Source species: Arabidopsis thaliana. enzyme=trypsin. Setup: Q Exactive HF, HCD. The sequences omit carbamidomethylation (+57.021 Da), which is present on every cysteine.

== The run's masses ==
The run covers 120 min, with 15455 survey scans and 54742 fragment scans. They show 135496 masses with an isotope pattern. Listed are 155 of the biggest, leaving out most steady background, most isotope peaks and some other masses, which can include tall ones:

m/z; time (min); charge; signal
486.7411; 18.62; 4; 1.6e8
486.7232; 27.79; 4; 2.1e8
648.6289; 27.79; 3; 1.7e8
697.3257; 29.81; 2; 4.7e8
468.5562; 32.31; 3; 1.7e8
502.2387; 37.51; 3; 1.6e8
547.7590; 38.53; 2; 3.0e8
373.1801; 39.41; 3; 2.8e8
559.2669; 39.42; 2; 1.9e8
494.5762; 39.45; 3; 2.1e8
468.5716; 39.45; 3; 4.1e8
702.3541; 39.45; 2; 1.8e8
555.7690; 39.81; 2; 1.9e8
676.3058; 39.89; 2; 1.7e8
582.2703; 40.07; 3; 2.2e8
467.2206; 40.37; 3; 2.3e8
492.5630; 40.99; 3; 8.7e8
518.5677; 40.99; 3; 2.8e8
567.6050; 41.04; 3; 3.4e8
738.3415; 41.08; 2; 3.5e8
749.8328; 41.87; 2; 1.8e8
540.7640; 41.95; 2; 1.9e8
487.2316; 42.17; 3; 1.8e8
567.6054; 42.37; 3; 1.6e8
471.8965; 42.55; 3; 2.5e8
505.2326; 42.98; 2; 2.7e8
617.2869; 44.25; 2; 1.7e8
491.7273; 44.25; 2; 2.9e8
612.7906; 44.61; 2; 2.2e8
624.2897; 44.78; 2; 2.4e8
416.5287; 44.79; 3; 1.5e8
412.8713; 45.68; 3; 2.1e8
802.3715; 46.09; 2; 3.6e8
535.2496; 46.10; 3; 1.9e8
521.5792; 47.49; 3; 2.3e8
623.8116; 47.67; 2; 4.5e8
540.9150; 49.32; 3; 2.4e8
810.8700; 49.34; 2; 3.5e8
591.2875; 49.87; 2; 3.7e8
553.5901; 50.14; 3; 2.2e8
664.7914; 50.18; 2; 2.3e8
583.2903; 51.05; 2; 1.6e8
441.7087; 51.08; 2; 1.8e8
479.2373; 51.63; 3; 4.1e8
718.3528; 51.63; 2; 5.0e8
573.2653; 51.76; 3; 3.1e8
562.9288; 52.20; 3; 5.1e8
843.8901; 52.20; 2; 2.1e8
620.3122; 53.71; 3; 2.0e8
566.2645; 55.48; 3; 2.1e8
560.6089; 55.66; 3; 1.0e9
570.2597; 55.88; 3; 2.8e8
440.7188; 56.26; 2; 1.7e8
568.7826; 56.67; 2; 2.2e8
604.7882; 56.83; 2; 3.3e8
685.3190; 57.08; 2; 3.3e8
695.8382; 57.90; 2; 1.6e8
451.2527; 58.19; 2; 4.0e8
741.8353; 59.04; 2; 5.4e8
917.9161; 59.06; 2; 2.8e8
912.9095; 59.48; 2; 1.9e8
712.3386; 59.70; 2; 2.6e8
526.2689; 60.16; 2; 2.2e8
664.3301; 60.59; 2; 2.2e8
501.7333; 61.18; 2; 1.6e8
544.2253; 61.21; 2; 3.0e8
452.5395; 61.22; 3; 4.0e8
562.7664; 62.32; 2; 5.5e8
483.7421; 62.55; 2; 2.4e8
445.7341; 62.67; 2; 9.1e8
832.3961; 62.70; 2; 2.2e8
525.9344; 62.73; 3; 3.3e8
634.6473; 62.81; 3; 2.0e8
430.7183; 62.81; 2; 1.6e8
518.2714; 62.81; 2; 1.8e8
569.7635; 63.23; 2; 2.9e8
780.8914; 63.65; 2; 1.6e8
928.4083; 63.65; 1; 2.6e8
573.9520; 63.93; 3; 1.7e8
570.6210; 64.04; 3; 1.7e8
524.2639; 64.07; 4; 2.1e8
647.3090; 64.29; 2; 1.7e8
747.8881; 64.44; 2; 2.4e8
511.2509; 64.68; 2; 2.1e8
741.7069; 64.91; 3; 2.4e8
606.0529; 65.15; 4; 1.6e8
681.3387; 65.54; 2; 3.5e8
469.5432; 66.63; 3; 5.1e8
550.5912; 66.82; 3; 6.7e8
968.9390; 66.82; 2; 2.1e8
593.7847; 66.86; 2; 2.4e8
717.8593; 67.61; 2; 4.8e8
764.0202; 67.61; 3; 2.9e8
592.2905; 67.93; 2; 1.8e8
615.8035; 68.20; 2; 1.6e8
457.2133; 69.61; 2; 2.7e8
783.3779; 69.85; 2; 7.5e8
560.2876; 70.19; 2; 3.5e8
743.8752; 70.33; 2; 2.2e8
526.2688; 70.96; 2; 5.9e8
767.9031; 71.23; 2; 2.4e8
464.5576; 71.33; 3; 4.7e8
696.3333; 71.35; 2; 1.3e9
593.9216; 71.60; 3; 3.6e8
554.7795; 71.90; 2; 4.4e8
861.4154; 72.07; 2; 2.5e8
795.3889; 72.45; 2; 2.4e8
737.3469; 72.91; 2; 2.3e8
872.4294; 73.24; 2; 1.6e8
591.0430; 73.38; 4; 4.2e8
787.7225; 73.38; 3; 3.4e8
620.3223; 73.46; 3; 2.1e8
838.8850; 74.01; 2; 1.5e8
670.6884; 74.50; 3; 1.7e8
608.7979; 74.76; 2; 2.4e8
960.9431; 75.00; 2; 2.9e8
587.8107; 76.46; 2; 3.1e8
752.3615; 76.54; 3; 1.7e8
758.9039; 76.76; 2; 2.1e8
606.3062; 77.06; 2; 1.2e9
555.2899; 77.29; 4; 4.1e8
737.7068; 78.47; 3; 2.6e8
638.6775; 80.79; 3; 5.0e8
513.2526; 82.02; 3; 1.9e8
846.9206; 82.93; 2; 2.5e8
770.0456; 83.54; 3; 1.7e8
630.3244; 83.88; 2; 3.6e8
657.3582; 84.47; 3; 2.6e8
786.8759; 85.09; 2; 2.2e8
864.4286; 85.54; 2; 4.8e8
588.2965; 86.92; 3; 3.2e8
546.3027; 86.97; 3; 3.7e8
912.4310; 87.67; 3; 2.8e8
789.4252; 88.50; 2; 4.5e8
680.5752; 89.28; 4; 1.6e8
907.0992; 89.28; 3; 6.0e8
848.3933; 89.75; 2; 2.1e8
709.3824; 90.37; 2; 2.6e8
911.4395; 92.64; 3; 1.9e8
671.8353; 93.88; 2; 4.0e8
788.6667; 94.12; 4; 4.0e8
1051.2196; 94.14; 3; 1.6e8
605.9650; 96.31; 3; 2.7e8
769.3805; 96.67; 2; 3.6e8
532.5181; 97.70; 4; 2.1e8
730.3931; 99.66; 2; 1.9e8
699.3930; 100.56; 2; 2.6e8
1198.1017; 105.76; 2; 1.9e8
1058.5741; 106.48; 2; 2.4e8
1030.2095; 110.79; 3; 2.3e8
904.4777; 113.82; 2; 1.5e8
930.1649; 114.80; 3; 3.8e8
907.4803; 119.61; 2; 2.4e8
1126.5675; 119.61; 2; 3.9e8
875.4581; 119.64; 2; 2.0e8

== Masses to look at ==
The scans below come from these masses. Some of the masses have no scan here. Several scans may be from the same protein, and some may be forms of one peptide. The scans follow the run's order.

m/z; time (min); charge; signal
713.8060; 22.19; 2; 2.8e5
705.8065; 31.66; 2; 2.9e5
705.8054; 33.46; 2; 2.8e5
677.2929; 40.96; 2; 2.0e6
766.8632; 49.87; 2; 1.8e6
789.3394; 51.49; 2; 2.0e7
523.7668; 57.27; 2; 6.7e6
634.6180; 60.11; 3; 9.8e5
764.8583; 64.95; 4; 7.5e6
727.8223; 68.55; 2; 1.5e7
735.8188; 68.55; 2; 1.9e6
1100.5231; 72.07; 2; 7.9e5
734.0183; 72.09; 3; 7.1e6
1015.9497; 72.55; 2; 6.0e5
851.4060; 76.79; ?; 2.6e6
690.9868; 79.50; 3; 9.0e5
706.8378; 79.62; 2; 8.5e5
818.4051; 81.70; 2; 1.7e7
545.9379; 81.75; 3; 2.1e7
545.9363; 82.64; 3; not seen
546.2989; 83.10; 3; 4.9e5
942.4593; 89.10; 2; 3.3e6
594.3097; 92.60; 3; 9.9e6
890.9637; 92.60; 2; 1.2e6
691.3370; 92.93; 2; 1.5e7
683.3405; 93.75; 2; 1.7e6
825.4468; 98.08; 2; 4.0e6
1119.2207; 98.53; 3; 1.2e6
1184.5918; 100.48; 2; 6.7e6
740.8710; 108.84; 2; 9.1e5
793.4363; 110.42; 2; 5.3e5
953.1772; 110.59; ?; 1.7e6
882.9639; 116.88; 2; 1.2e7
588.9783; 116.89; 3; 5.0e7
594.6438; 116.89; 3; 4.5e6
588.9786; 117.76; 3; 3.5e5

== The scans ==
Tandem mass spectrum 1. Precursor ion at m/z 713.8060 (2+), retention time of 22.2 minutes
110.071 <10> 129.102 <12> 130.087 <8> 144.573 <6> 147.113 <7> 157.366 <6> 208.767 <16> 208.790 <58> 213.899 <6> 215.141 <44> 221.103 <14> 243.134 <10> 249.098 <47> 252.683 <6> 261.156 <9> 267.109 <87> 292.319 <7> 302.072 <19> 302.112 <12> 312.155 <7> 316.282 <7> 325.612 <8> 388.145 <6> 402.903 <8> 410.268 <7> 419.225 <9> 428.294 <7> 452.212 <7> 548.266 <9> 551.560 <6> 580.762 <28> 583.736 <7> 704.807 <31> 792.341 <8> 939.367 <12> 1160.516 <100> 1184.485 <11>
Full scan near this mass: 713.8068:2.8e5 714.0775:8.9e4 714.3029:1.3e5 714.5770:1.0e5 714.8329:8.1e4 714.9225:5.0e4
Shortlist:
1. ELSGTM[Oxidation]EN[Deamidated]ESANK (prob. 98%)
From: N-lysine methyltransferase (At1g78150, F4IA48)
What each peak is: {"y1-H2O+": 129.102, "y1-NH3+": 130.087, "y1+": 147.113, "a2+": 215.141, "b2+": 243.134, "y2+": 261.156, "b3-H2O+": 312.155, "y4+": 419.225, "y5+": 548.266, "y11-H2O++": 583.736, "parent-H2O++": 704.807, "y7+": 792.341, "y8+": 939.367, "y11+": 1184.485}

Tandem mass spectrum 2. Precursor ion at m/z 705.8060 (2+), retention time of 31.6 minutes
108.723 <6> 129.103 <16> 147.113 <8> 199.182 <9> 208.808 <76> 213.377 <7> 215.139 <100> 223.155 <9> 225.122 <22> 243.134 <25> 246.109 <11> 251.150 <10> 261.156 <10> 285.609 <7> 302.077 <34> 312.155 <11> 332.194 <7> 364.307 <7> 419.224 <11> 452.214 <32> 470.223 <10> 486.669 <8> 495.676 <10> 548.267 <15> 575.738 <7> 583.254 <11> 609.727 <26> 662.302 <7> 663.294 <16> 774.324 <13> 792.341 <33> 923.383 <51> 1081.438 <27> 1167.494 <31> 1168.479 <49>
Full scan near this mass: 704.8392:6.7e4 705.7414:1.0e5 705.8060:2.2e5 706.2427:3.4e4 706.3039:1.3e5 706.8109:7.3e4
Compared with scan 1, the neutral mass is about 16.00 Da lighter. Shared peaks include that scan's b2+, y1+, y2+, y4+, y5+ and y7+. Shifted by that mass: that scan's y8+ to 923.383, y11+ to 1168.479.
Shortlist:
1. ELSGTMEN[Deamidated]ESANK (prob. 99%)
From: N-lysine methyltransferase (At1g78150, F4IA48)
What each peak is: {"y1-H2O+": 129.103, "y1+": 147.113, "a2+": 215.139, "b2-H2O+": 225.122, "b2+": 243.134, "SGT internal": 246.109, "y2+": 261.156, "b3-H2O+": 312.155, "y3+": 332.194, "y4+": 419.224, "b5-H2O+": 470.223, "y5+": 548.267, "y11-H2O++": 575.738, "y6+": 663.294, "y7-H2O+": 774.324, "y7+": 792.341, "y8+": 923.383, "y10+": 1081.438, "y11+": 1168.479}

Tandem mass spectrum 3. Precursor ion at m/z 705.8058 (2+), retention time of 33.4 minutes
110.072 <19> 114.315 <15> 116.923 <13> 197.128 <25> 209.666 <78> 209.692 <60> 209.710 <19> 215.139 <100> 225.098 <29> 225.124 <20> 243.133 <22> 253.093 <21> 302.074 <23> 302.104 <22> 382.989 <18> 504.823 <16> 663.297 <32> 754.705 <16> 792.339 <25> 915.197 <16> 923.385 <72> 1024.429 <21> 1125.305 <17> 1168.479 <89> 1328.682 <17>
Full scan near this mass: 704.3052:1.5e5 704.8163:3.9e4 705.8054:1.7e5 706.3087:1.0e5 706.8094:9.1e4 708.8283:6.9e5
Same precursor as scan 2, but 2 min later. The peaks in common include scan 2's b2+, y6+, y7+, y8+ and y11+.
Shortlist:
1. ELSGTMEN[Deamidated]ESANK (prob. 50%)
2. ELSGTMENESAN[Deamidated]K (prob. 35%)
3. anything else (prob. 15%)
From: N-lysine methyltransferase (At1g78150, F4IA48)
What each peak is under the best match: {"a2+": 215.139, "b2-H2O+": 225.124, "b2+": 243.133, "y6+": 663.297, "y7+": 792.339, "y8+": 923.385, "y9+": 1024.429, "y11+": 1168.479}

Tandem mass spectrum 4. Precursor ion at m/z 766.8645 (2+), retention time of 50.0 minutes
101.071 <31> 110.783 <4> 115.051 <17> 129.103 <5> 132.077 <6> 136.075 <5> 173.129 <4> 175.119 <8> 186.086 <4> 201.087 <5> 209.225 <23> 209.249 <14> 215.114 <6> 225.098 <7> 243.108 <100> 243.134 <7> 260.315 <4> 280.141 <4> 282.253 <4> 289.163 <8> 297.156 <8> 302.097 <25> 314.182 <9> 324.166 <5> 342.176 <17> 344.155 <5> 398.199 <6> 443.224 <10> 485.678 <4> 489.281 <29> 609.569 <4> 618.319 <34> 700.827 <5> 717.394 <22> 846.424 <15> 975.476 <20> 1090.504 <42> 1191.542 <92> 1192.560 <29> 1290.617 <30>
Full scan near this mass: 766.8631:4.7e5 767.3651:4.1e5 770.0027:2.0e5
Shortlist:
1. GGQVTDEEVESLNR (prob. 99%)
From: N-lysine methyltransferase (At1g78150, F4IA48)
What each peak is: {"Imm-Q": 101.071, "b2+": 115.051, "y1+": 175.119, "GQ internal": 186.086, "a3+": 215.114, "b3-H2O+": 225.098, "b3+": 243.108, "y2+": 289.163, "a4+": 314.182, "b4-H2O+": 324.166, "b4+": 342.176, "b5+": 443.224, "y4+": 489.281, "y5+": 618.319, "y12-H2O++": 700.827, "y6+": 717.394, "y7+": 846.424, "y8+": 975.476, "y9+": 1090.504, "y10+": 1191.542, "y11+": 1290.617}

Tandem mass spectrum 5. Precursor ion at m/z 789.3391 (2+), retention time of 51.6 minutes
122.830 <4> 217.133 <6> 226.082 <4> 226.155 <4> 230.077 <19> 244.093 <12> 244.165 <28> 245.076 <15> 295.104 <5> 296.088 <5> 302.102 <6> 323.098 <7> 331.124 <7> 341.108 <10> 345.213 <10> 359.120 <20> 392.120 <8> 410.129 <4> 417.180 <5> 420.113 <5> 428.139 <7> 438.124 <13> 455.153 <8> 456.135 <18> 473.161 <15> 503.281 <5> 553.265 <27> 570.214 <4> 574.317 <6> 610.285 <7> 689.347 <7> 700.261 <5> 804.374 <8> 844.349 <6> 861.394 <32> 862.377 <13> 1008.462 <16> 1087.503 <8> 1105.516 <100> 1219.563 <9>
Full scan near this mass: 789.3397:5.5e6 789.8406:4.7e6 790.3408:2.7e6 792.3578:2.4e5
Shortlist:
1. GGDENPFGDDASATPK (prob. 99%)
From: Vacuolar protein sorting-associated protein 35C (VPS35C, A8R7K9)
What each peak is: {"EN-H2O internal": 226.082, "y2-H2O+": 226.155, "b3+": 230.077, "EN internal": 244.093, "y2+": 244.165, "DE internal": 245.076, "a4+": 331.124, "b4-H2O+": 341.108, "y3+": 345.213, "b4+": 359.120, "PFGD internal": 417.180, "b5-H2O+": 455.153, "b5-NH3+": 456.135, "b5+": 473.161, "y5+": 503.281, "y11++": 553.265, "b6+": 570.214, "y6+": 574.317, "y12++": 610.285, "y7+": 689.347, "b7-NH3+": 700.261, "y8+": 804.374, "y9+": 861.394, "y10+": 1008.462, "y11-H2O+": 1087.503, "y11+": 1105.516, "y12+": 1219.563}

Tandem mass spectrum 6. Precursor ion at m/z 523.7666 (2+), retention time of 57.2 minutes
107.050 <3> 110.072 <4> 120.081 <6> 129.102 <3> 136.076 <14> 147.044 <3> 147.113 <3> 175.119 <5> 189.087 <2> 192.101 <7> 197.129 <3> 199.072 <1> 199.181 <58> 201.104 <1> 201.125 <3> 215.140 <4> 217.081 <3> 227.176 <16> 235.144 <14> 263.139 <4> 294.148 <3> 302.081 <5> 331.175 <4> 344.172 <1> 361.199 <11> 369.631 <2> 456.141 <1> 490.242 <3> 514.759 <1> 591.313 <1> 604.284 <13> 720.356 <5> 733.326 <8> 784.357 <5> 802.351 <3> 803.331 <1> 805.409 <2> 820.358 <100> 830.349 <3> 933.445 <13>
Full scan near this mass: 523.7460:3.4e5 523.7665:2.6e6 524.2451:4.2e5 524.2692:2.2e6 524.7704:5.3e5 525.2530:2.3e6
Shortlist:
1. LLSENEWR (prob. 99%)
From: Cyclin-dependent kinases regulatory subunit 1 (CKS1, O23249)
What each peak is: {"y1+": 175.119, "SE-CO internal": 189.087, "SE-H2O internal": 199.072, "a2+": 199.181, "LS internal": 201.125, "SE internal": 217.081, "b2+": 227.176, "y2-NH3+": 344.172, "y2+": 361.199, "y3+": 490.242, "parent-H2O++": 514.759, "y4+": 604.284, "y5+": 733.326, "y6-H2O+": 802.351, "y6-NH3+": 803.331, "y6+": 820.358, "y7+": 933.445}

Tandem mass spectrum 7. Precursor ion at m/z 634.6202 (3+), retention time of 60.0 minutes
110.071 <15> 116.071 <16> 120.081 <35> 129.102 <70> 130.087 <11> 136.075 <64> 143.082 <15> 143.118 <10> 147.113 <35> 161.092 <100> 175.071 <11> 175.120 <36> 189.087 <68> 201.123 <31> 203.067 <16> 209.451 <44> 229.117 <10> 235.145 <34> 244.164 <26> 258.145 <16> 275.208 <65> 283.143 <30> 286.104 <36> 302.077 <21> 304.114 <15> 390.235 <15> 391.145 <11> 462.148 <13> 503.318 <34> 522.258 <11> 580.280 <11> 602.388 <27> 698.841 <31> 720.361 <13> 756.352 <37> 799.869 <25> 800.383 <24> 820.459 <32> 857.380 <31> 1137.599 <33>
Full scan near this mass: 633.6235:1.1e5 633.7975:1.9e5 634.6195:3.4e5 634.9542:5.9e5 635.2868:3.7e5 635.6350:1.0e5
Shortlist:
1. TSDSN[Deamidated]GSDGPYSMVLDKK (prob. 98%)
From: EP1-like glycoprotein 2 (At1g78830, Q9ZVA2)
What each peak is: {"y1-H2O+": 129.102, "y1-NH3+": 130.087, "Imm-Y": 136.075, "y1+": 147.113, "a2+": 161.092, "SD-CO internal": 175.071, "b2+": 189.087, "LD-CO internal": 201.123, "SD internal": 203.067, "LD internal": 229.117, "y2+": 275.208, "b3-H2O+": 286.104, "b3+": 304.114, "y3+": 390.235, "b4+": 391.145, "y4+": 503.318, "y5+": 602.388, "y13++": 698.841, "y14++": 756.352, "y15++": 799.869, "y7+": 820.459, "y16++": 857.380, "y10+": 1137.599}

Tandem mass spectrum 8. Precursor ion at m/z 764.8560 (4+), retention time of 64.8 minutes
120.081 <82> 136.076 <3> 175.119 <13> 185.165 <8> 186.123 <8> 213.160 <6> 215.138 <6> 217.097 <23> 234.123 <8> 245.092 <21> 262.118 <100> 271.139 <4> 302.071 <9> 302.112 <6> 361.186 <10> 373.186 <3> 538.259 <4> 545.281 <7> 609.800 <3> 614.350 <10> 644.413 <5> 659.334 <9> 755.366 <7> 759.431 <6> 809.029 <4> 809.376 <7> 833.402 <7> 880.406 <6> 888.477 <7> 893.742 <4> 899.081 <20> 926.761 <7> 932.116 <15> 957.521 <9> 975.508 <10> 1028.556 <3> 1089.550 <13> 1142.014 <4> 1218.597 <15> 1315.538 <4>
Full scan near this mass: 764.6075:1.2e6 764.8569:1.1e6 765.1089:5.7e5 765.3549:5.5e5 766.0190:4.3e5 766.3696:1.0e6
Shortlist:
1. FNVGNVAAHAENGNNNDVENSEDDIIKR picked at isotope +1 (prob. 45%)
2. FNVGN[Deamidated]VAAHAENGNNNDVENSEDDIIKR (prob. 20%)
3. FNVGNVAAHAEN[Deamidated]GNNNDVENSEDDIIKR (prob. 15%)
4. anything else (prob. 20%)
From: DNA polymerase alpha subunit B (Q9FXC8), if the peptide is right
What each peak is under the best match: {"Imm-F": 120.081, "y1+": 175.119, "a2+": 234.123, "b2-NH3+": 245.092, "b2+": 262.118, "NVG internal": 271.139, "b3+": 361.186, "y9++": 545.281, "y10++": 609.800, "y5+": 644.413, "y11++": 659.334, "y6+": 759.431, "y22+++": 809.029, "y7+": 888.477, "y25+++": 899.081, "y26+++": 932.116, "y8+": 975.508, "y9+": 1089.550, "y20++": 1142.014, "y10+": 1218.597}

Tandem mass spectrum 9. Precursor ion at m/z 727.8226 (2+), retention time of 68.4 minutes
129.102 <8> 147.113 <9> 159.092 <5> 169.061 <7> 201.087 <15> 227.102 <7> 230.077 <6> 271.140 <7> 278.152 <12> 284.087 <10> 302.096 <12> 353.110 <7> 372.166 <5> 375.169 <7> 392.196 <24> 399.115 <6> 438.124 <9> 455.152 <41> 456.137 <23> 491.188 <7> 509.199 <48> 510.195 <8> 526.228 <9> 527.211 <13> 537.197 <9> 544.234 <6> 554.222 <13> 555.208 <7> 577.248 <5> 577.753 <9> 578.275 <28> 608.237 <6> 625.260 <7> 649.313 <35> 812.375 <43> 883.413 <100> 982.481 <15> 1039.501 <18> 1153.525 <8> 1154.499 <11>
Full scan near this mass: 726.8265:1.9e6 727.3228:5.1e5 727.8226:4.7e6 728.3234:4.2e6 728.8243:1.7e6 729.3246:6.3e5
Shortlist:
1. EGDNGVAYAWNMK (prob. 99%)
From: hypothetical protein (AT9943_LOCUS11431, A0A7G2EML3)
What each peak is: {"y1-H2O+": 129.102, "y1+": 147.113, "Imm-W": 159.092, "b2-H2O+": 169.061, "DN internal": 230.077, "NGV internal": 271.140, "y2+": 278.152, "b3-H2O+": 284.087, "b3+": 302.096, "AWN internal": 372.166, "y3-NH3+": 375.169, "y3+": 392.196, "b4-NH3+": 399.115, "b5-H2O+": 455.152, "b5-NH3+": 456.137, "b6-H2O+": 554.222, "b6-NH3+": 555.208, "y4+": 578.275, "b7-H2O+": 625.260, "y5+": 649.313, "y6+": 812.375, "y7+": 883.413, "y8+": 982.481, "y9+": 1039.501}

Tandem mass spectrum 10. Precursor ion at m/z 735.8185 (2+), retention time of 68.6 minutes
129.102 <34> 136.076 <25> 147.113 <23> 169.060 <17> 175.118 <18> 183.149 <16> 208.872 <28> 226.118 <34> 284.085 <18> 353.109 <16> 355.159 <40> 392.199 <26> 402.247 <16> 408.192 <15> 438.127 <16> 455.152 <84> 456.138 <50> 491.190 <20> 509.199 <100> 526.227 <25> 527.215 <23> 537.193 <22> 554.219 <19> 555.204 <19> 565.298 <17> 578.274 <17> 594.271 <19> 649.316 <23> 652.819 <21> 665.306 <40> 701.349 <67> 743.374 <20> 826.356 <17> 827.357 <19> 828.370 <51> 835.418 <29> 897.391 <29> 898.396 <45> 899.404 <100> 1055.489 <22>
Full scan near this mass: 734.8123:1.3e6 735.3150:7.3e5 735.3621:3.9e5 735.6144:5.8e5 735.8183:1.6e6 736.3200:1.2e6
Compared with scan 9, this peptide measures about 15.99 Da heavier. The peaks in common include that scan's y1+. Shifted by that mass: scan 9's y3+ to 408.192, y4+ to 594.271, y5+ to 665.306, y6+ to 828.370, y7+ to 899.404.
Shortlist:
1. EGDNGVAYAWNM[Oxidation]K (prob. 99%)
From: hypothetical protein (AT9943_LOCUS11431, A0A7G2EML3)
What each peak is: {"y1-H2O+": 129.102, "Imm-Y": 136.076, "y1+": 147.113, "b2-H2O+": 169.060, "b3-H2O+": 284.085, "y3+": 408.192, "b5-H2O+": 455.152, "b5-NH3+": 456.138, "b6-H2O+": 554.219, "b6-NH3+": 555.204, "y4+": 594.271, "y5+": 665.306, "y6+": 828.370, "y7+": 899.404, "y9+": 1055.489}

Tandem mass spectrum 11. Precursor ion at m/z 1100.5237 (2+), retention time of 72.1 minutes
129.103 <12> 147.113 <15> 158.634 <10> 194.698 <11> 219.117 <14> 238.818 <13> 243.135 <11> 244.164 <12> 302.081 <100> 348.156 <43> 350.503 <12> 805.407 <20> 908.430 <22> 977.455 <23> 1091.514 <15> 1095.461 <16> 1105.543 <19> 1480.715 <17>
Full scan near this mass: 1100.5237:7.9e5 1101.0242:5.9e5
Shortlist:
1. FAELSGN[Deamidated]DIFKGDAASSNVEK (prob. 85%)
2. anything else (prob. 15%)
From: N-lysine methyltransferase (At1g78150, F4IA48)
What each peak is: {"y1-H2O+": 129.103, "y1+": 147.113, "EL internal": 243.135, "b3+": 348.156, "y8+": 805.407, "y10+": 977.455, "parent-H2O++": 1091.514, "y11+": 1105.543}

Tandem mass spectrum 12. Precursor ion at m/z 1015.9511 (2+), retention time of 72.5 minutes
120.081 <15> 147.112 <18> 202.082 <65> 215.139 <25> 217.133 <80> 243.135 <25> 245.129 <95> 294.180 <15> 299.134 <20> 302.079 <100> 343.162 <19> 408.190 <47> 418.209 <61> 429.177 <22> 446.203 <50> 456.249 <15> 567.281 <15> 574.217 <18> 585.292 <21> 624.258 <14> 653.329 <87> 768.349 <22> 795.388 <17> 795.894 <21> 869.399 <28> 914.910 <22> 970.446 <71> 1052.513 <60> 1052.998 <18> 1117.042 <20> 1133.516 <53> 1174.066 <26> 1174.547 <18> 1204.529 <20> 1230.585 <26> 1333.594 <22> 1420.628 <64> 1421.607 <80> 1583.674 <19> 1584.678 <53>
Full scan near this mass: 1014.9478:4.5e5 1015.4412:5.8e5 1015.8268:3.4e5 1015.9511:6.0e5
Shortlist:
1. SNPFYSEAYTTN[Deamidated]GSGTGFK picked at isotope +2 (prob. 70%)
2. anything else (prob. 30%)
From: Calcium-dependent protein kinase 8 (CPK8, Q42438), if the peptide is right
What each peak is: {"Imm-F": 120.081, "y1+": 147.112, "b2+": 202.082, "y2+": 294.180, "b3+": 299.134, "PFY internal": 408.190, "a4+": 418.209, "b4-NH3+": 429.177, "b4+": 446.203, "y7+": 653.329, "y8+": 768.349, "y9+": 869.399, "y10+": 970.446, "y11+": 1133.516, "y12+": 1204.529, "y13+": 1333.594, "y14+": 1420.628, "y15+": 1583.674, "y15+ isotope": 1584.678}

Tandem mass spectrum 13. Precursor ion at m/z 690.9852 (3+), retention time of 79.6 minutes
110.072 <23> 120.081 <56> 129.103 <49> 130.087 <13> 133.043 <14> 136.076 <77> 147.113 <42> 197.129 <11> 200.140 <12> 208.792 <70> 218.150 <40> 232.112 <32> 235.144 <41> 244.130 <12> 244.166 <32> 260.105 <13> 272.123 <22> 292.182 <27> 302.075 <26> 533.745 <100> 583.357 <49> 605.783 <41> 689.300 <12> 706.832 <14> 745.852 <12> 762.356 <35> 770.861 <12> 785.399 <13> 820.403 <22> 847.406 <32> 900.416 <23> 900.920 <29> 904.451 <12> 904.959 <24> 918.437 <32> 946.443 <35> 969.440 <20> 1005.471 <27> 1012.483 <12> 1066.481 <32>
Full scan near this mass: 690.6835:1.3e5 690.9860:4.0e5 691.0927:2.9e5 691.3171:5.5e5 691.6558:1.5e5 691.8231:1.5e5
Shortlist:
1. DGVCVQSLEHPGCIWDAK (prob. 90%)
From: a variant or close relative of hypothetical protein (AT9943_LOCUS11431, A0A7G2EML3)
What each peak is: {"Imm-H": 110.072, "y1-H2O+": 129.103, "y1-NH3+": 130.087, "Imm-C(cam)": 133.043, "y1+": 147.113, "y2-H2O+": 200.140, "y2+": 218.150, "a3+": 244.130, "b3+": 272.123, "y9-NH3++": 533.745, "y12++": 706.832, "y13-NH3++": 762.356, "y13++": 770.861, "y14++": 820.403, "y15++": 900.416, "y15++ isotope": 900.920, "y8+": 946.443, "y17-H2O++": 969.440, "y9-NH3+": 1066.481}

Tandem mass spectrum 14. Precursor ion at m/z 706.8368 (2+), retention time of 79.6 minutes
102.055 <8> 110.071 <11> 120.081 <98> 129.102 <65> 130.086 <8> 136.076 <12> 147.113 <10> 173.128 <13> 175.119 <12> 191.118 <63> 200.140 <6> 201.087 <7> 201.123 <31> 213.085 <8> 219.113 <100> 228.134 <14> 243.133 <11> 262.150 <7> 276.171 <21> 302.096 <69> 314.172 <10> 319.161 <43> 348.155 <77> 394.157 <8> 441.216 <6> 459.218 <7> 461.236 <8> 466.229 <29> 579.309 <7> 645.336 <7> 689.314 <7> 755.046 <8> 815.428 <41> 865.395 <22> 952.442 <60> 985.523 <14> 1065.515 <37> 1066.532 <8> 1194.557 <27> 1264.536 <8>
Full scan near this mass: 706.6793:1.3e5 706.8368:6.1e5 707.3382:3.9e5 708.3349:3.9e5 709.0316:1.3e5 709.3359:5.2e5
Shortlist:
1. FAELSGNDIFKGD (prob. 99%)
From: N-lysine methyltransferase (At1g78150, F4IA48)
What each peak is: {"Imm-E": 102.055, "Imm-F": 120.081, "LS-CO internal": 173.128, "a2+": 191.118, "AE internal": 201.087, "LS internal": 201.123, "b2+": 219.113, "EL internal": 243.133, "FK internal": 276.171, "AEL internal": 314.172, "y3+": 319.161, "b3+": 348.155, "b4+": 461.236, "y4+": 466.229, "y5+": 579.309, "y8+": 865.395, "y9+": 952.442, "y10+": 1065.515, "y11+": 1194.557}

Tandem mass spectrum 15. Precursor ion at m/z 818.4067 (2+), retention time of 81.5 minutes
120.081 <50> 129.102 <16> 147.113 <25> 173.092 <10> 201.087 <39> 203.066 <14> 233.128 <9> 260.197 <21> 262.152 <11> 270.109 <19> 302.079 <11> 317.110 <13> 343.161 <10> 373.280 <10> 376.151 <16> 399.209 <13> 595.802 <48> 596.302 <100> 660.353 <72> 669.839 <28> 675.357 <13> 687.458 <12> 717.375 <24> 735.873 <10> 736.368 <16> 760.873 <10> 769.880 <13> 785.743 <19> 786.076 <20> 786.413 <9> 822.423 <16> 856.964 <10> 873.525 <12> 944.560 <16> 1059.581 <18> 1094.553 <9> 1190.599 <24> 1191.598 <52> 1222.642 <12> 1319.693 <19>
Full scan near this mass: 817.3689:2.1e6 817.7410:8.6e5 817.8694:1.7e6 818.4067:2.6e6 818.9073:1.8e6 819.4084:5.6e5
Shortlist:
1. SDNPYDAADKWLLK (prob. 99%)
From: hypothetical protein (AT9943_LOCUS11431, A0A7G2EML3)
What each peak is: {"y1-H2O+": 129.102, "y1+": 147.113, "b2+": 203.066, "y2+": 260.197, "b3+": 317.110, "y3+": 373.280, "PYD internal": 376.151, "y11++": 660.353, "y5+": 687.458, "y12++": 717.375, "y7+": 873.525, "y8+": 944.560, "y9+": 1059.581, "y10+": 1222.642, "y11+": 1319.693}

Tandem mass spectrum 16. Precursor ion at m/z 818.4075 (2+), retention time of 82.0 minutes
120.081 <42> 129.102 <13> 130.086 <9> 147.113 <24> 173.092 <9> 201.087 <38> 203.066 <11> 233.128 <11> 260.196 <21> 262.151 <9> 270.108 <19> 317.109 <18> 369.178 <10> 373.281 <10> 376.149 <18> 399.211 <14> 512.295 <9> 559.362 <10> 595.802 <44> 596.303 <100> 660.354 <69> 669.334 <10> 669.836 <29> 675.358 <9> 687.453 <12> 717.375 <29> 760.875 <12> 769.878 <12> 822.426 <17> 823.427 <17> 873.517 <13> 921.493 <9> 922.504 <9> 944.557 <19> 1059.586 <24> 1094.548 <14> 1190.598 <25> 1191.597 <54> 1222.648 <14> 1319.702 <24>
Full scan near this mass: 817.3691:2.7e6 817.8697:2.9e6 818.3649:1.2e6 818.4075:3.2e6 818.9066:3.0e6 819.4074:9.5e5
The same precursor as scan 15. Shared peaks include that scan's y5+, y7+, y8+, y9+, y10+, y11+, y11++ and y12++.
Shortlist:
1. SDNPYDAADKWLLK (prob. 99%)
From: hypothetical protein (AT9943_LOCUS11431, A0A7G2EML3)
What each peak is: {"y1-H2O+": 129.102, "y1-NH3+": 130.086, "y1+": 147.113, "b2+": 203.066, "y2+": 260.196, "b3+": 317.109, "y3+": 373.281, "PYD internal": 376.149, "y4+": 559.362, "y11++": 660.354, "y5+": 687.453, "y12++": 717.375, "y7+": 873.517, "y8+": 944.557, "y9+": 1059.586, "y10+": 1222.648, "y11+": 1319.702}

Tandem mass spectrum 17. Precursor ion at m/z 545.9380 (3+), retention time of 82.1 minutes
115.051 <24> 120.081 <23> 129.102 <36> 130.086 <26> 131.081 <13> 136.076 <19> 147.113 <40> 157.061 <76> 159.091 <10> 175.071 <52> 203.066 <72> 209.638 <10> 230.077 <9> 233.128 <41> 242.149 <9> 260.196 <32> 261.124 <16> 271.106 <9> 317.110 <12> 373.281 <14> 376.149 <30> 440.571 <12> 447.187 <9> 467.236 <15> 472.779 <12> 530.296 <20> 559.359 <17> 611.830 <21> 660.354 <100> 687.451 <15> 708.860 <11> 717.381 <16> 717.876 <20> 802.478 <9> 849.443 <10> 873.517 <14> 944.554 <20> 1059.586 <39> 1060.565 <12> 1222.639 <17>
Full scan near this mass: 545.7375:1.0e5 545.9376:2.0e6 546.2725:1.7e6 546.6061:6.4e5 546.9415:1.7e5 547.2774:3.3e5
The same neutral mass as scan 15, in a different charge state. Shared peaks include that scan's y3+, y5+, y7+, y8+, y9+, y10+, y11++ and y12++.
Shortlist:
1. SDNPYDAADKWLLK (prob. 99%)
From: hypothetical protein (AT9943_LOCUS11431, A0A7G2EML3)
What each peak is: {"y1-H2O+": 129.102, "y1-NH3+": 130.086, "Imm-Y": 136.076, "y1+": 147.113, "Imm-W": 159.091, "a2+": 175.071, "b2+": 203.066, "DN internal": 230.077, "PY-CO internal": 233.128, "y2+": 260.196, "PY internal": 261.124, "b3+": 317.110, "y3+": 373.281, "PYD internal": 376.149, "y11+++": 440.571, "PYDA internal": 447.187, "y8++": 472.779, "y9++": 530.296, "y4+": 559.359, "y10++": 611.830, "y11++": 660.354, "y5+": 687.451, "y12-NH3++": 708.860, "y12++": 717.381, "y6+": 802.478, "y7+": 873.517, "y8+": 944.554, "y9+": 1059.586, "y10+": 1222.639}

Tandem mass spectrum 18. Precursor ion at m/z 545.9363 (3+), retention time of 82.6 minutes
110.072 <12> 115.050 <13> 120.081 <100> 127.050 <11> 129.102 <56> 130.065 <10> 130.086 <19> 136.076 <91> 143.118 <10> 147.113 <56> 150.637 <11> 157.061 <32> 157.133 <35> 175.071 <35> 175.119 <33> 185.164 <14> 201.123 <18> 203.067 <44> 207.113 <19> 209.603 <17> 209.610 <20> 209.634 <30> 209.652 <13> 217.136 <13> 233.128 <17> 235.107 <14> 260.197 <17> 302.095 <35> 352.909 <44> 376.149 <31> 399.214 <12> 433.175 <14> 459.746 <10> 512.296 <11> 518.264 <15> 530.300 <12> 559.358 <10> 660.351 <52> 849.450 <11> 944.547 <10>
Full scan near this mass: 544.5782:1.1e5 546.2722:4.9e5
Same precursor as scan 17. Recurring here: that scan's b2+, y1+, y2+, y4+, y8+, y9++ and y11++.
Shortlist:
1. SDNPYDAADKWLLK (prob. 99%)
From: hypothetical protein (AT9943_LOCUS11431, A0A7G2EML3)
What each peak is: {"y1-H2O+": 129.102, "y1-NH3+": 130.086, "Imm-Y": 136.076, "y1+": 147.113, "a2+": 175.071, "b2+": 203.067, "y2+": 260.197, "PYD internal": 376.149, "y9++": 530.300, "y4+": 559.358, "y11++": 660.351, "y8+": 944.547}

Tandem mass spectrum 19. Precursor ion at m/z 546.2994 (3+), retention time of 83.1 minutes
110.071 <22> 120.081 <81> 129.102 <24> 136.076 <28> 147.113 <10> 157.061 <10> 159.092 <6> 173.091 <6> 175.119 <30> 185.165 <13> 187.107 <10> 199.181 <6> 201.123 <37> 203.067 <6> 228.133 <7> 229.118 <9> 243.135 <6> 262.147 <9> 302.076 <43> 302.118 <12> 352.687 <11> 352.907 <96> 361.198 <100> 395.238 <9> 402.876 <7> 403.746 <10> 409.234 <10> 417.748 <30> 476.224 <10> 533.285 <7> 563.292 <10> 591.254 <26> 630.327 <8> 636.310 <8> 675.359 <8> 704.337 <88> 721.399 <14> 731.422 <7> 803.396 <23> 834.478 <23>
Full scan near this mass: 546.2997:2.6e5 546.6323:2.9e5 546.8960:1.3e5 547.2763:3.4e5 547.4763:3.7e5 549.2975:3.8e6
Shortlist:
1. KLHDLNLVLDDWR (prob. 99%)
From: Glycosyltransferase (At4g19970, O49424)
What each peak is: {"Imm-H": 110.071, "Imm-W": 159.092, "y1+": 175.119, "DL-CO internal": 201.123, "LN internal": 228.133, "DL internal": 229.118, "b6-NH3++": 352.687, "y2+": 361.198, "b7-NH3++": 409.234, "b7++": 417.748, "y3+": 476.224, "y4+": 591.254, "b11-NH3++": 630.327, "y5+": 704.337, "b6+": 721.399, "y6+": 803.396, "b7+": 834.478}

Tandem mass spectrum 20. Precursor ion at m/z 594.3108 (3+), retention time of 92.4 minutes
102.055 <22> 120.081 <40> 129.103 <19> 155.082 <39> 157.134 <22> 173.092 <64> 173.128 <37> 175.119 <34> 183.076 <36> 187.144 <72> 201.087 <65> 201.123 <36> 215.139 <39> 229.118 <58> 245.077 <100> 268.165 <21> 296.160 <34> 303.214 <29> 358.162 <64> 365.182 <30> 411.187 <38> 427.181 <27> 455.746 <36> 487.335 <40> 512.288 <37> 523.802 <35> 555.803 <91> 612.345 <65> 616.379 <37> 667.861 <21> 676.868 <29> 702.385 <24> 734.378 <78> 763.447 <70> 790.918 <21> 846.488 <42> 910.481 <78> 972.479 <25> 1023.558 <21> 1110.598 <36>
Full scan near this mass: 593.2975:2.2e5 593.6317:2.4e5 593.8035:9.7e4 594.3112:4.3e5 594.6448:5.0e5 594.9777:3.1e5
Shortlist:
1. EALDELSIM[Oxidation]FEALKR (prob. 99%)
From: Histidine--tRNA ligase, cytoplasmic (At3g02760, F4IYF8)
What each peak is: {"a1+": 102.055, "Imm-F": 120.081, "a2+": 173.092, "LS-CO internal": 173.128, "y1+": 175.119, "b2-H2O+": 183.076, "b2+": 201.087, "LS internal": 201.123, "LD internal": 229.118, "DE internal": 245.077, "b3-H2O+": 296.160, "y2+": 303.214, "LDE internal": 358.162, "b4-H2O+": 411.187, "y7++": 455.746, "y4+": 487.335, "y8++": 512.288, "y9-CH4SO++": 523.802, "y9++": 555.803, "y10++": 612.345, "y5+": 616.379, "y11-H2O++": 667.861, "y11++": 676.868, "y12-CH4SO++": 702.385, "y12++": 734.378, "y6+": 763.447, "y13++": 790.918, "y7-CH4SO+": 846.488, "y7+": 910.481, "y8+": 1023.558, "y9+": 1110.598}

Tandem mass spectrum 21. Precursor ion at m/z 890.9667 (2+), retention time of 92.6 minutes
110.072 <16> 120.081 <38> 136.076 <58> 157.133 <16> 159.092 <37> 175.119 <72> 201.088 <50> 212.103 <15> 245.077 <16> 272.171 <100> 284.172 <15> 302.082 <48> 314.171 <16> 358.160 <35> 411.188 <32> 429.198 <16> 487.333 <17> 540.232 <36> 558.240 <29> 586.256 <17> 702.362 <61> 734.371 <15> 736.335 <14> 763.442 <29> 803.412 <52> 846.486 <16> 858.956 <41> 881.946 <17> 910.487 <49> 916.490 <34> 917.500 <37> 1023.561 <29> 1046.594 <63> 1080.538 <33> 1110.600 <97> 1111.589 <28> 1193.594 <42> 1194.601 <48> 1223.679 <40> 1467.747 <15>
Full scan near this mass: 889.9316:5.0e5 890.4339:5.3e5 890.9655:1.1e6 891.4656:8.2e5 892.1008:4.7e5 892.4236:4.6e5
The same neutral mass as scan 20, in a different charge state and at about the same time. Shared peaks include that scan's b2+, y1+, y4+, y6+, y7+, y8+, y9+ and y12++.
Shortlist:
1. EALDELSIM[Oxidation]FEALKR (prob. 90%)
From: Histidine--tRNA ligase, cytoplasmic (At3g02760, F4IYF8)
What each peak is: {"Imm-F": 120.081, "y1+": 175.119, "b2+": 201.088, "DE internal": 245.077, "b3+": 314.171, "LDE internal": 358.160, "b4-H2O+": 411.188, "b4+": 429.198, "y4+": 487.333, "b5-H2O+": 540.232, "b5+": 558.240, "y12++": 734.371, "y6+": 763.442, "y7-CH4SO+": 846.486, "parent-CH4SO++": 858.956, "parent-H2O++": 881.946, "y7+": 910.487, "y8+": 1023.561, "y9-CH4SO+": 1046.594, "y9+": 1110.600, "y10+": 1223.679, "y12+": 1467.747}

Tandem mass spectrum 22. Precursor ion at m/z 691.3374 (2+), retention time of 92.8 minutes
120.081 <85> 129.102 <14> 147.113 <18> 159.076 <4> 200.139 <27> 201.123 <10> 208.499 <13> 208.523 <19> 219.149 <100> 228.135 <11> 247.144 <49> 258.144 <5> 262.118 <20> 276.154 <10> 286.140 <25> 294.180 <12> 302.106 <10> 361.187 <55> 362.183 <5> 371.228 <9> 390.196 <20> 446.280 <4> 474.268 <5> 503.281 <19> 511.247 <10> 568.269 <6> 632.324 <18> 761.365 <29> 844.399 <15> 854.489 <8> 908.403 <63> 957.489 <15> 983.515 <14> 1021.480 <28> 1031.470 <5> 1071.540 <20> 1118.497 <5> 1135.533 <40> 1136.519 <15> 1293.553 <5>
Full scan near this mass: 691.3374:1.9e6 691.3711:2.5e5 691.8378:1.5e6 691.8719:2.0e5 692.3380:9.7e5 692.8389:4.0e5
Shortlist:
1. VFNIM[Oxidation]EELNEK (prob. 99%)
From: Histidine--tRNA ligase, cytoplasmic (At3g02760, F4IYF8)
What each peak is: {"Imm-F": 120.081, "y1-H2O+": 129.102, "y1+": 147.113, "NI-CO internal": 200.139, "a2+": 219.149, "NI internal": 228.135, "b2+": 247.144, "y2-H2O+": 258.144, "FN internal": 262.118, "y2+": 276.154, "b3+": 361.187, "y3+": 390.196, "b4+": 474.268, "y4+": 503.281, "y8++": 511.247, "y9++": 568.269, "y5+": 632.324, "y6+": 761.365, "y7-CH4SO+": 844.399, "y7+": 908.403, "y8-CH4SO+": 957.489, "y8+": 1021.480, "y9-NH3+": 1118.497, "y9+": 1135.533}

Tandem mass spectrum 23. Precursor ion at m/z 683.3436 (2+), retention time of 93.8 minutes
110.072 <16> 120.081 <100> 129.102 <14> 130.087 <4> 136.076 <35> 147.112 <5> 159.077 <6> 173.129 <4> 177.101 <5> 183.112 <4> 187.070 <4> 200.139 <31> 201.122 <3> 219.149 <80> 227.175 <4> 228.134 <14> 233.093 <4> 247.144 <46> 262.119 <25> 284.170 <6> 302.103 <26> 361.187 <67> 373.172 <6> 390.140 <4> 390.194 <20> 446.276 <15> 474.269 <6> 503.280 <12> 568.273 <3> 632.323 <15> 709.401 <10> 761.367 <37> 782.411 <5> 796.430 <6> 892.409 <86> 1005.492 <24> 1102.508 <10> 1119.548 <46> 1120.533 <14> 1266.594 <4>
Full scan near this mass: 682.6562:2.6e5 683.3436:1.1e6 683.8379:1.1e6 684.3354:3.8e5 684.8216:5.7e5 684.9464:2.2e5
Relative to scan 22, this peptide measures about 15.99 Da lighter. Shared peaks include scan 22's b2+, b3+, b4+, y1+, y3+, y4+, y5+ and y6+. Moved by the same mass: that scan's y7+ to 892.409, y8+ to 1005.492, y9+ to 1119.548.
Shortlist:
1. VFNIMEELNEK (prob. 90%)
From: Histidine--tRNA ligase, cytoplasmic (At3g02760, F4IYF8)
What each peak is: {"Imm-F": 120.081, "y1-H2O+": 129.102, "y1-NH3+": 130.087, "y1+": 147.112, "NI-CO internal": 200.139, "a2+": 219.149, "NI internal": 228.134, "b2+": 247.144, "FN internal": 262.119, "b3+": 361.187, "y3-NH3+": 373.172, "y3+": 390.194, "a4+": 446.276, "b4+": 474.269, "y4+": 503.280, "y5+": 632.323, "y6+": 761.367, "y7+": 892.409, "y8+": 1005.492, "y9-NH3+": 1102.508, "y9+": 1119.548, "y10+": 1266.594}

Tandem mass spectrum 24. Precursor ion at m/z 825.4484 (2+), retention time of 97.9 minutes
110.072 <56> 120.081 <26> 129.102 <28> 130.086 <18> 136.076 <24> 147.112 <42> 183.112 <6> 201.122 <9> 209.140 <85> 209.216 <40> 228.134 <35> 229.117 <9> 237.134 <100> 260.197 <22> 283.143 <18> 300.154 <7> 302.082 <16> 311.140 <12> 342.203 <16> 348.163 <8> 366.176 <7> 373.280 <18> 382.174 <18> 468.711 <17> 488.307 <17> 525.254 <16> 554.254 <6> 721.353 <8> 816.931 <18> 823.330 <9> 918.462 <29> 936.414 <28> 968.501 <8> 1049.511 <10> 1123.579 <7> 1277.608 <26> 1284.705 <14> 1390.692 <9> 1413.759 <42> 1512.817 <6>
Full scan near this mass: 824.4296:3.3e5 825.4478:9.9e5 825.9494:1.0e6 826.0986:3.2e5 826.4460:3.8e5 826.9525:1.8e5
Shortlist:
1. HVENNNDLLLDLIK (prob. 99%)
From: hypothetical protein (AT9943_LOCUS11431, A0A7G2EML3)
What each peak is: {"Imm-H": 110.072, "y1-H2O+": 129.102, "y1-NH3+": 130.086, "y1+": 147.112, "VE-CO internal": 201.122, "a2+": 209.140, "VE internal": 229.117, "b2+": 237.134, "y2+": 260.197, "DLL internal": 342.203, "b3-H2O+": 348.163, "b3+": 366.176, "y3+": 373.280, "b8++": 468.711, "y4+": 488.307, "b9++": 525.254, "parent-NH3++": 816.931, "b7+": 823.330, "b8+": 936.414, "b11+": 1277.608, "y11+": 1284.705, "b12+": 1390.692, "y12+": 1413.759, "y13+": 1512.817}

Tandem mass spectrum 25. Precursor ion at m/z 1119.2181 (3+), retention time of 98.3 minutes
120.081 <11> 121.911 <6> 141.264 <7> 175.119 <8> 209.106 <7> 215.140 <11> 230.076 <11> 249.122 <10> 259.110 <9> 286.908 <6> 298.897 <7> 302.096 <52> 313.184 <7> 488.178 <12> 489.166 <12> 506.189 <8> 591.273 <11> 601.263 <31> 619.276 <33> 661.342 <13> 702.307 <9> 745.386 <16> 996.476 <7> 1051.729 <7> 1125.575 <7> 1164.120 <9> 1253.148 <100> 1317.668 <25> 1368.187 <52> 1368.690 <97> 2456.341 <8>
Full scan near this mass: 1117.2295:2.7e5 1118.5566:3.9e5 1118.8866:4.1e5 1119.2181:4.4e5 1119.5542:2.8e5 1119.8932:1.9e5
Shortlist:
1. EFDNLTEPSAYELLLEPAPQPATNPGNNRR picked at isotope +2 (prob. 90%)
From: EP1-like glycoprotein 2 (At1g78830, Q9ZVA2) (or a close relative)
What each peak is: {"Imm-F": 120.081, "y1+": 175.119, "LT internal": 215.140, "DN internal": 230.076, "a2+": 249.122, "b2-H2O+": 259.110, "b4-H2O+": 488.178, "b4-NH3+": 489.166, "b4+": 506.189, "b5-H2O+": 601.263, "b5+": 619.276, "y12++": 661.342, "b6-H2O+": 702.307, "y14++": 745.386, "y23++": 1253.148, "y24++": 1317.668, "y25++": 1368.187, "y25++ isotope": 1368.690}

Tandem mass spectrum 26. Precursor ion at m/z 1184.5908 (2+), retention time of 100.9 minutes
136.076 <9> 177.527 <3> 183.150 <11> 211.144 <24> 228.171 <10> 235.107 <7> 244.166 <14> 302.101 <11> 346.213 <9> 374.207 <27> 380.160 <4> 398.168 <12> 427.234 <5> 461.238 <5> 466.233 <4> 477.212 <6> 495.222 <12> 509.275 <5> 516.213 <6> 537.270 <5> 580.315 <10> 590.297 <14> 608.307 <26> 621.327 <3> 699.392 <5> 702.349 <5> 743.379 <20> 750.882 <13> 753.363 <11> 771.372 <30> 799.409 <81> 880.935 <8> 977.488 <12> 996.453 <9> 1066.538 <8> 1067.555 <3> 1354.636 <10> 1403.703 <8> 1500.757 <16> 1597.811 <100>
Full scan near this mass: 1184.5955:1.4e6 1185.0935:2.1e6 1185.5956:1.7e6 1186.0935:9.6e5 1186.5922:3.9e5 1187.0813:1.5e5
Shortlist:
1. SFYPLYPPPESLPYDSSLAPK (prob. 90%)
From: DNA polymerase alpha subunit B (Q9FXC8)
What each peak is: {"Imm-Y": 136.076, "PL-CO internal": 183.150, "PL internal": 211.144, "b2+": 235.107, "y2+": 244.166, "YPL internal": 374.207, "b3-H2O+": 380.160, "b3+": 398.168, "SLPY internal": 461.238, "b4-H2O+": 477.212, "b4+": 495.222, "y10-NH3++": 537.270, "a5+": 580.315, "b5-H2O+": 590.297, "b5+": 608.307, "PPPESL internal": 621.327, "y13++": 702.349, "a6+": 743.379, "y14++": 750.882, "b6-H2O+": 753.363, "b6+": 771.372, "y15++": 799.409, "y16++": 880.935, "y9+": 977.488, "y19++": 1067.555, "y13+": 1403.703, "y14+": 1500.757, "y15+": 1597.811}

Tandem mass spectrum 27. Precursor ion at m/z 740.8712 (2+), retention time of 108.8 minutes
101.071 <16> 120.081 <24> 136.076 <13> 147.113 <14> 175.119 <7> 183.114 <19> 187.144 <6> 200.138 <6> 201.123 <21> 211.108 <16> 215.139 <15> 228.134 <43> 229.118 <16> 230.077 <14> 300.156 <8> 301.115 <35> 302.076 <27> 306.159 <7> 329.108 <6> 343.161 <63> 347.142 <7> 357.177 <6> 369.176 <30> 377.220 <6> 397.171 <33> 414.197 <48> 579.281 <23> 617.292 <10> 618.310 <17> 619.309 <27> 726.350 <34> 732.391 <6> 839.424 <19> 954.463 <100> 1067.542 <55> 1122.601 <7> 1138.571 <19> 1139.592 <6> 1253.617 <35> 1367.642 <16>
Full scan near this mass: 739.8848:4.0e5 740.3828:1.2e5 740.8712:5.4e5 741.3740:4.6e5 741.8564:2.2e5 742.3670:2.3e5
Shortlist:
1. LNDAIDLFSDMVK (prob. 99%)
From: Pentatricopeptide repeat-containing protein At1g62680, mitochondrial (At1g62680, Q3ECK2)
What each peak is: {"Imm-F": 120.081, "y1+": 147.113, "a2+": 200.138, "ID-CO internal": 201.123, "b2-NH3+": 211.108, "b2+": 228.134, "ID internal": 229.118, "ND internal": 230.077, "DAI internal": 300.156, "NDA internal": 301.115, "b3+": 343.161, "y3+": 377.220, "b4-NH3+": 397.171, "b4+": 414.197, "y5+": 579.281, "y11-H2O++": 618.310, "y6+": 726.350, "y7+": 839.424, "y8+": 954.463, "y9+": 1067.542, "y10+": 1138.571, "y11+": 1253.617, "y12+": 1367.642}

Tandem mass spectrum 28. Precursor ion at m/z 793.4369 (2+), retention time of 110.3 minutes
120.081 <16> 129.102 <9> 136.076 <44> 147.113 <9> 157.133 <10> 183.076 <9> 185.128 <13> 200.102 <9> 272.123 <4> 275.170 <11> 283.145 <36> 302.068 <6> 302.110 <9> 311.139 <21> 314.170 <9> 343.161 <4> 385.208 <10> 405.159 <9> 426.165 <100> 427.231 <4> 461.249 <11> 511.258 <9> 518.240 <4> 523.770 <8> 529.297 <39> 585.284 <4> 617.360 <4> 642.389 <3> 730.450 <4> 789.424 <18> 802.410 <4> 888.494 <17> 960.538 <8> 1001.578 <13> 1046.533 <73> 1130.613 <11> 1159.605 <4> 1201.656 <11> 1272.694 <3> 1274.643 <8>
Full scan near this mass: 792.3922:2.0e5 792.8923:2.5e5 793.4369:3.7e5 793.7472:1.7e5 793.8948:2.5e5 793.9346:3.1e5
Shortlist:
1. LAEAAELVSQLWGAK (prob. 90%)
From: Histidine--tRNA ligase, cytoplasmic (At3g02760, F4IYF8)
What each peak is: {"y1-H2O+": 129.102, "y1+": 147.113, "a2+": 157.133, "b2+": 185.128, "AEA internal": 272.123, "y3+": 275.170, "b3+": 314.170, "AEAA internal": 343.161, "b4+": 385.208, "y4+": 461.249, "b6+": 585.284, "y7+": 789.424, "y8+": 888.494, "y9+": 1001.578, "y10+": 1130.613, "y11+": 1201.656, "y12+": 1272.694}
Probably co-isolated: YFDLPFCIPEGVK, charge 2, m/z 792.89; its peaks: b2+ 311.139, b3+ 426.165, y5+ 529.297, y7+ 802.410, y9+ 1046.533, y11+ 1274.643

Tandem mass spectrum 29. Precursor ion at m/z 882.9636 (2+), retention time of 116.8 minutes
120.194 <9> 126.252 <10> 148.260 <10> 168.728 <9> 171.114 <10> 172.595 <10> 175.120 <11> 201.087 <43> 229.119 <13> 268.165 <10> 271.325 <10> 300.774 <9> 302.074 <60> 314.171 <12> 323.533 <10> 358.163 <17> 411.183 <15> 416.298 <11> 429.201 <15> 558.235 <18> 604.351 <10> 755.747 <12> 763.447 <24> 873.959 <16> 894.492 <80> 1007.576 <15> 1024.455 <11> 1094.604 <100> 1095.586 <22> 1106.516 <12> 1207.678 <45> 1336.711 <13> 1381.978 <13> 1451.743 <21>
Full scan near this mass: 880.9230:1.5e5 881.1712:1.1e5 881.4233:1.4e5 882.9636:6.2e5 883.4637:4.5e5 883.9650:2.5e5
Against scan 20, the neutral mass is about 16.00 Da lighter. Recurring here: scan 20's b2+, y1+ and y6+. Moved by the same mass, divided by the ion's charge: scan 20's y7+ to 894.492, y8+ to 1007.576, y9+ to 1094.604, y10++ to 604.351.
Shortlist:
1. EALDELSIMFEALKR (prob. 99%)
From: Histidine--tRNA ligase, cytoplasmic (At3g02760, F4IYF8)
What each peak is: {"y1+": 175.120, "b2+": 201.087, "LD internal": 229.119, "b3+": 314.171, "LDE internal": 358.163, "b4-H2O+": 411.183, "y3+": 416.298, "b4+": 429.201, "b5+": 558.235, "y10++": 604.351, "y6+": 763.447, "parent-H2O++": 873.959, "y7+": 894.492, "y8+": 1007.576, "y9+": 1094.604, "y10+": 1207.678, "y11+": 1336.711, "y12+": 1451.743}

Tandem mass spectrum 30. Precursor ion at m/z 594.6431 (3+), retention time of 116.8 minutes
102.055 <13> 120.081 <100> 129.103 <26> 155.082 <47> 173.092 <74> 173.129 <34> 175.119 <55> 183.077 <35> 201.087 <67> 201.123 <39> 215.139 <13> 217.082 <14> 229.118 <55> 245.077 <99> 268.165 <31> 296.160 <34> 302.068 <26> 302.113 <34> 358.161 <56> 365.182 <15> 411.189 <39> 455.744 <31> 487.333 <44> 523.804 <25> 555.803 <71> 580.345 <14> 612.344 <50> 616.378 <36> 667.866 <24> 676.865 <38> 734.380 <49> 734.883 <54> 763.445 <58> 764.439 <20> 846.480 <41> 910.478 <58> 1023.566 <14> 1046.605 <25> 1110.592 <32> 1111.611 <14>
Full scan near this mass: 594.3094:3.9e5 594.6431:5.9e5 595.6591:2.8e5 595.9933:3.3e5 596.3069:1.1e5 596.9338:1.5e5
Shortlist:
1. EALDELSIM[Oxidation]FEALKR picked at isotope +1 (prob. 99%)
From: Histidine--tRNA ligase, cytoplasmic (At3g02760, F4IYF8)
What each peak is: {"a1+": 102.055, "Imm-F": 120.081, "a2+": 173.092, "LS-CO internal": 173.129, "y1+": 175.119, "b2-H2O+": 183.077, "b2+": 201.087, "LS internal": 201.123, "DE-CO internal": 217.082, "LD internal": 229.118, "DE internal": 245.077, "b3-H2O+": 296.160, "LDE internal": 358.161, "b4-H2O+": 411.189, "y7++": 455.744, "y4+": 487.333, "y9-CH4SO++": 523.804, "y9++": 555.803, "y10-CH4SO++": 580.345, "y10++": 612.344, "y5+": 616.378, "y11-H2O++": 667.866, "y11++": 676.865, "y12++": 734.380, "y12++ isotope": 734.883, "y6+": 763.445, "y7-CH4SO+": 846.480, "y7+": 910.478, "y8+": 1023.566, "y9-CH4SO+": 1046.605, "y9+": 1110.592}

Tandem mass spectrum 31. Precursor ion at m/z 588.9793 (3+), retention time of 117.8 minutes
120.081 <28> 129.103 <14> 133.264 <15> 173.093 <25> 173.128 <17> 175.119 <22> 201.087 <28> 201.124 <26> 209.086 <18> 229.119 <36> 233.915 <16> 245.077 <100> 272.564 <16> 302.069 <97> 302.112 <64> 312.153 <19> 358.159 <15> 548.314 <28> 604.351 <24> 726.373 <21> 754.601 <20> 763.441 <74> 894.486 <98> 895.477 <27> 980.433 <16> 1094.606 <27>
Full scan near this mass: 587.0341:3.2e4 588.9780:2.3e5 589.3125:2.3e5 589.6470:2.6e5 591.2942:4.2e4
The same neutral mass as scan 29, in a different charge state. The peaks in common include scan 29's b2+, y1+, y6+, y7+, y9+ and y10++.
Shortlist:
1. EALDELSIMFEALKR (prob. 99%)
From: Histidine--tRNA ligase, cytoplasmic (At3g02760, F4IYF8)
What each peak is: {"Imm-F": 120.081, "a2+": 173.093, "y1+": 175.119, "b2+": 201.087, "LDE internal": 358.159, "y10++": 604.351, "y12++": 726.373, "y6+": 763.441, "y7+": 894.486, "y9+": 1094.606}

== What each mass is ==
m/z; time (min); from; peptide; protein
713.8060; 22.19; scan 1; ELSGTM[Oxidation]EN[Deamidated]ESANK; N-lysine methyltransferase (F4IA48)
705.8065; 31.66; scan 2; ELSGTMEN[Deamidated]ESANK; N-lysine methyltransferase (F4IA48)
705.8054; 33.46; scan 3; ELSGTMEN[Deamidated]ESANK (site uncertain); N-lysine methyltransferase (F4IA48)
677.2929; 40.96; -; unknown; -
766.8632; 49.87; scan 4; GGQVTDEEVESLNR; N-lysine methyltransferase (F4IA48)
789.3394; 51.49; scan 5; GGDENPFGDDASATPK; VPS35C
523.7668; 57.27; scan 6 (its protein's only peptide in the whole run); LLSENEWR; CKS1 (rests on one peptide)
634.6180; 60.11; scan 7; TSDSN[Deamidated]GSDGPYSMVLDKK; At1g78830
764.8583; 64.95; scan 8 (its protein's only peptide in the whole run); FNVGNVAAHAENGNNNDVENSEDDIIKR picked at isotope +1 (only a guess); DNA polymerase alpha subunit B (Q9FXC8), if the peptide is right (rests on one peptide)
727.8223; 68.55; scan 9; EGDNGVAYAWNMK; hypothetical protein (A0A7G2EML3)
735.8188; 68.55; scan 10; EGDNGVAYAWNM[Oxidation]K; hypothetical protein (A0A7G2EML3)
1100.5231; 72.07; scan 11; FAELSGN[Deamidated]DIFKGDAASSNVEK; N-lysine methyltransferase (F4IA48)
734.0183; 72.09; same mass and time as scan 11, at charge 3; FAELSGN[Deamidated]DIFKGDAASSNVEK; N-lysine methyltransferase (F4IA48)
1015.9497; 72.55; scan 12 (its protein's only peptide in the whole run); SNPFYSEAYTTN[Deamidated]GSGTGFK picked at isotope +2 (uncertain); CPK8, if the peptide is right (rests on one peptide)
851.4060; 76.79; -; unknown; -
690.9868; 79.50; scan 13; DGVCVQSLEHPGCIWDAK; a variant or close relative of hypothetical protein (A0A7G2EML3)
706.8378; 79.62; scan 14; FAELSGNDIFKGD; N-lysine methyltransferase (F4IA48)
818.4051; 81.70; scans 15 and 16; SDNPYDAADKWLLK; hypothetical protein (A0A7G2EML3)
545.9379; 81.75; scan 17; SDNPYDAADKWLLK; hypothetical protein (A0A7G2EML3)
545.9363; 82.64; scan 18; SDNPYDAADKWLLK; hypothetical protein (A0A7G2EML3)
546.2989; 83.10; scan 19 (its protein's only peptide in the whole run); KLHDLNLVLDDWR; Glycosyltransferase (O49424) (rests on one peptide)
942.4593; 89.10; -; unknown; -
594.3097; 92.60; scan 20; EALDELSIM[Oxidation]FEALKR; At3g02760
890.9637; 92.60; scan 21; EALDELSIM[Oxidation]FEALKR; At3g02760
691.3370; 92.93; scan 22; VFNIM[Oxidation]EELNEK; At3g02760
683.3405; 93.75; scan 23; VFNIMEELNEK; At3g02760
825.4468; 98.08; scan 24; HVENNNDLLLDLIK; hypothetical protein (A0A7G2EML3)
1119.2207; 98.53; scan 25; EFDNLTEPSAYELLLEPAPQPATNPGNNRR picked at isotope +2; At1g78830 (or a close relative)
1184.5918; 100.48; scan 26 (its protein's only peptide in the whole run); SFYPLYPPPESLPYDSSLAPK; DNA polymerase alpha subunit B (Q9FXC8) (rests on one peptide)
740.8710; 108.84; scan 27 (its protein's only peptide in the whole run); LNDAIDLFSDMVK; At1g62680 (rests on one peptide)
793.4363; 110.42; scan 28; LAEAAELVSQLWGAK; At3g02760
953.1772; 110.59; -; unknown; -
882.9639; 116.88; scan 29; EALDELSIMFEALKR; At3g02760
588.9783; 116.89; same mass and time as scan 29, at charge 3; EALDELSIMFEALKR; At3g02760
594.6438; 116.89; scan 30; EALDELSIM[Oxidation]FEALKR picked at isotope +1; At3g02760
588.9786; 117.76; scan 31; EALDELSIMFEALKR; At3g02760

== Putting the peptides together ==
- Scans 1, 2, 3, 4, 11 and 14: 4 peptides of N-lysine methyltransferase (At1g78150, F4IA48). These scans cover residues 52-65, 161-173 and 240-260 of its 303 residues.
- Scans 7 and 25: 2 peptides of EP1-like glycoprotein 2 (At1g78830, Q9ZVA2). These scans cover residues 187-204 and 238-267 of its 455 residues. 1 of the peptides could also come from a close relative.
- Scans 9, 10, 13, 15, 16, 17, 18 and 24: 4 peptides of hypothetical protein (AT9943_LOCUS11431, A0A7G2EML3) or of its close relatives.
- Scans 20, 21, 22, 23, 28, 29, 30 and 31: 3 peptides of Histidine--tRNA ligase, cytoplasmic (At3g02760, F4IYF8). These scans cover residues 687-701, 768-778 and 800-814 of its 883 residues.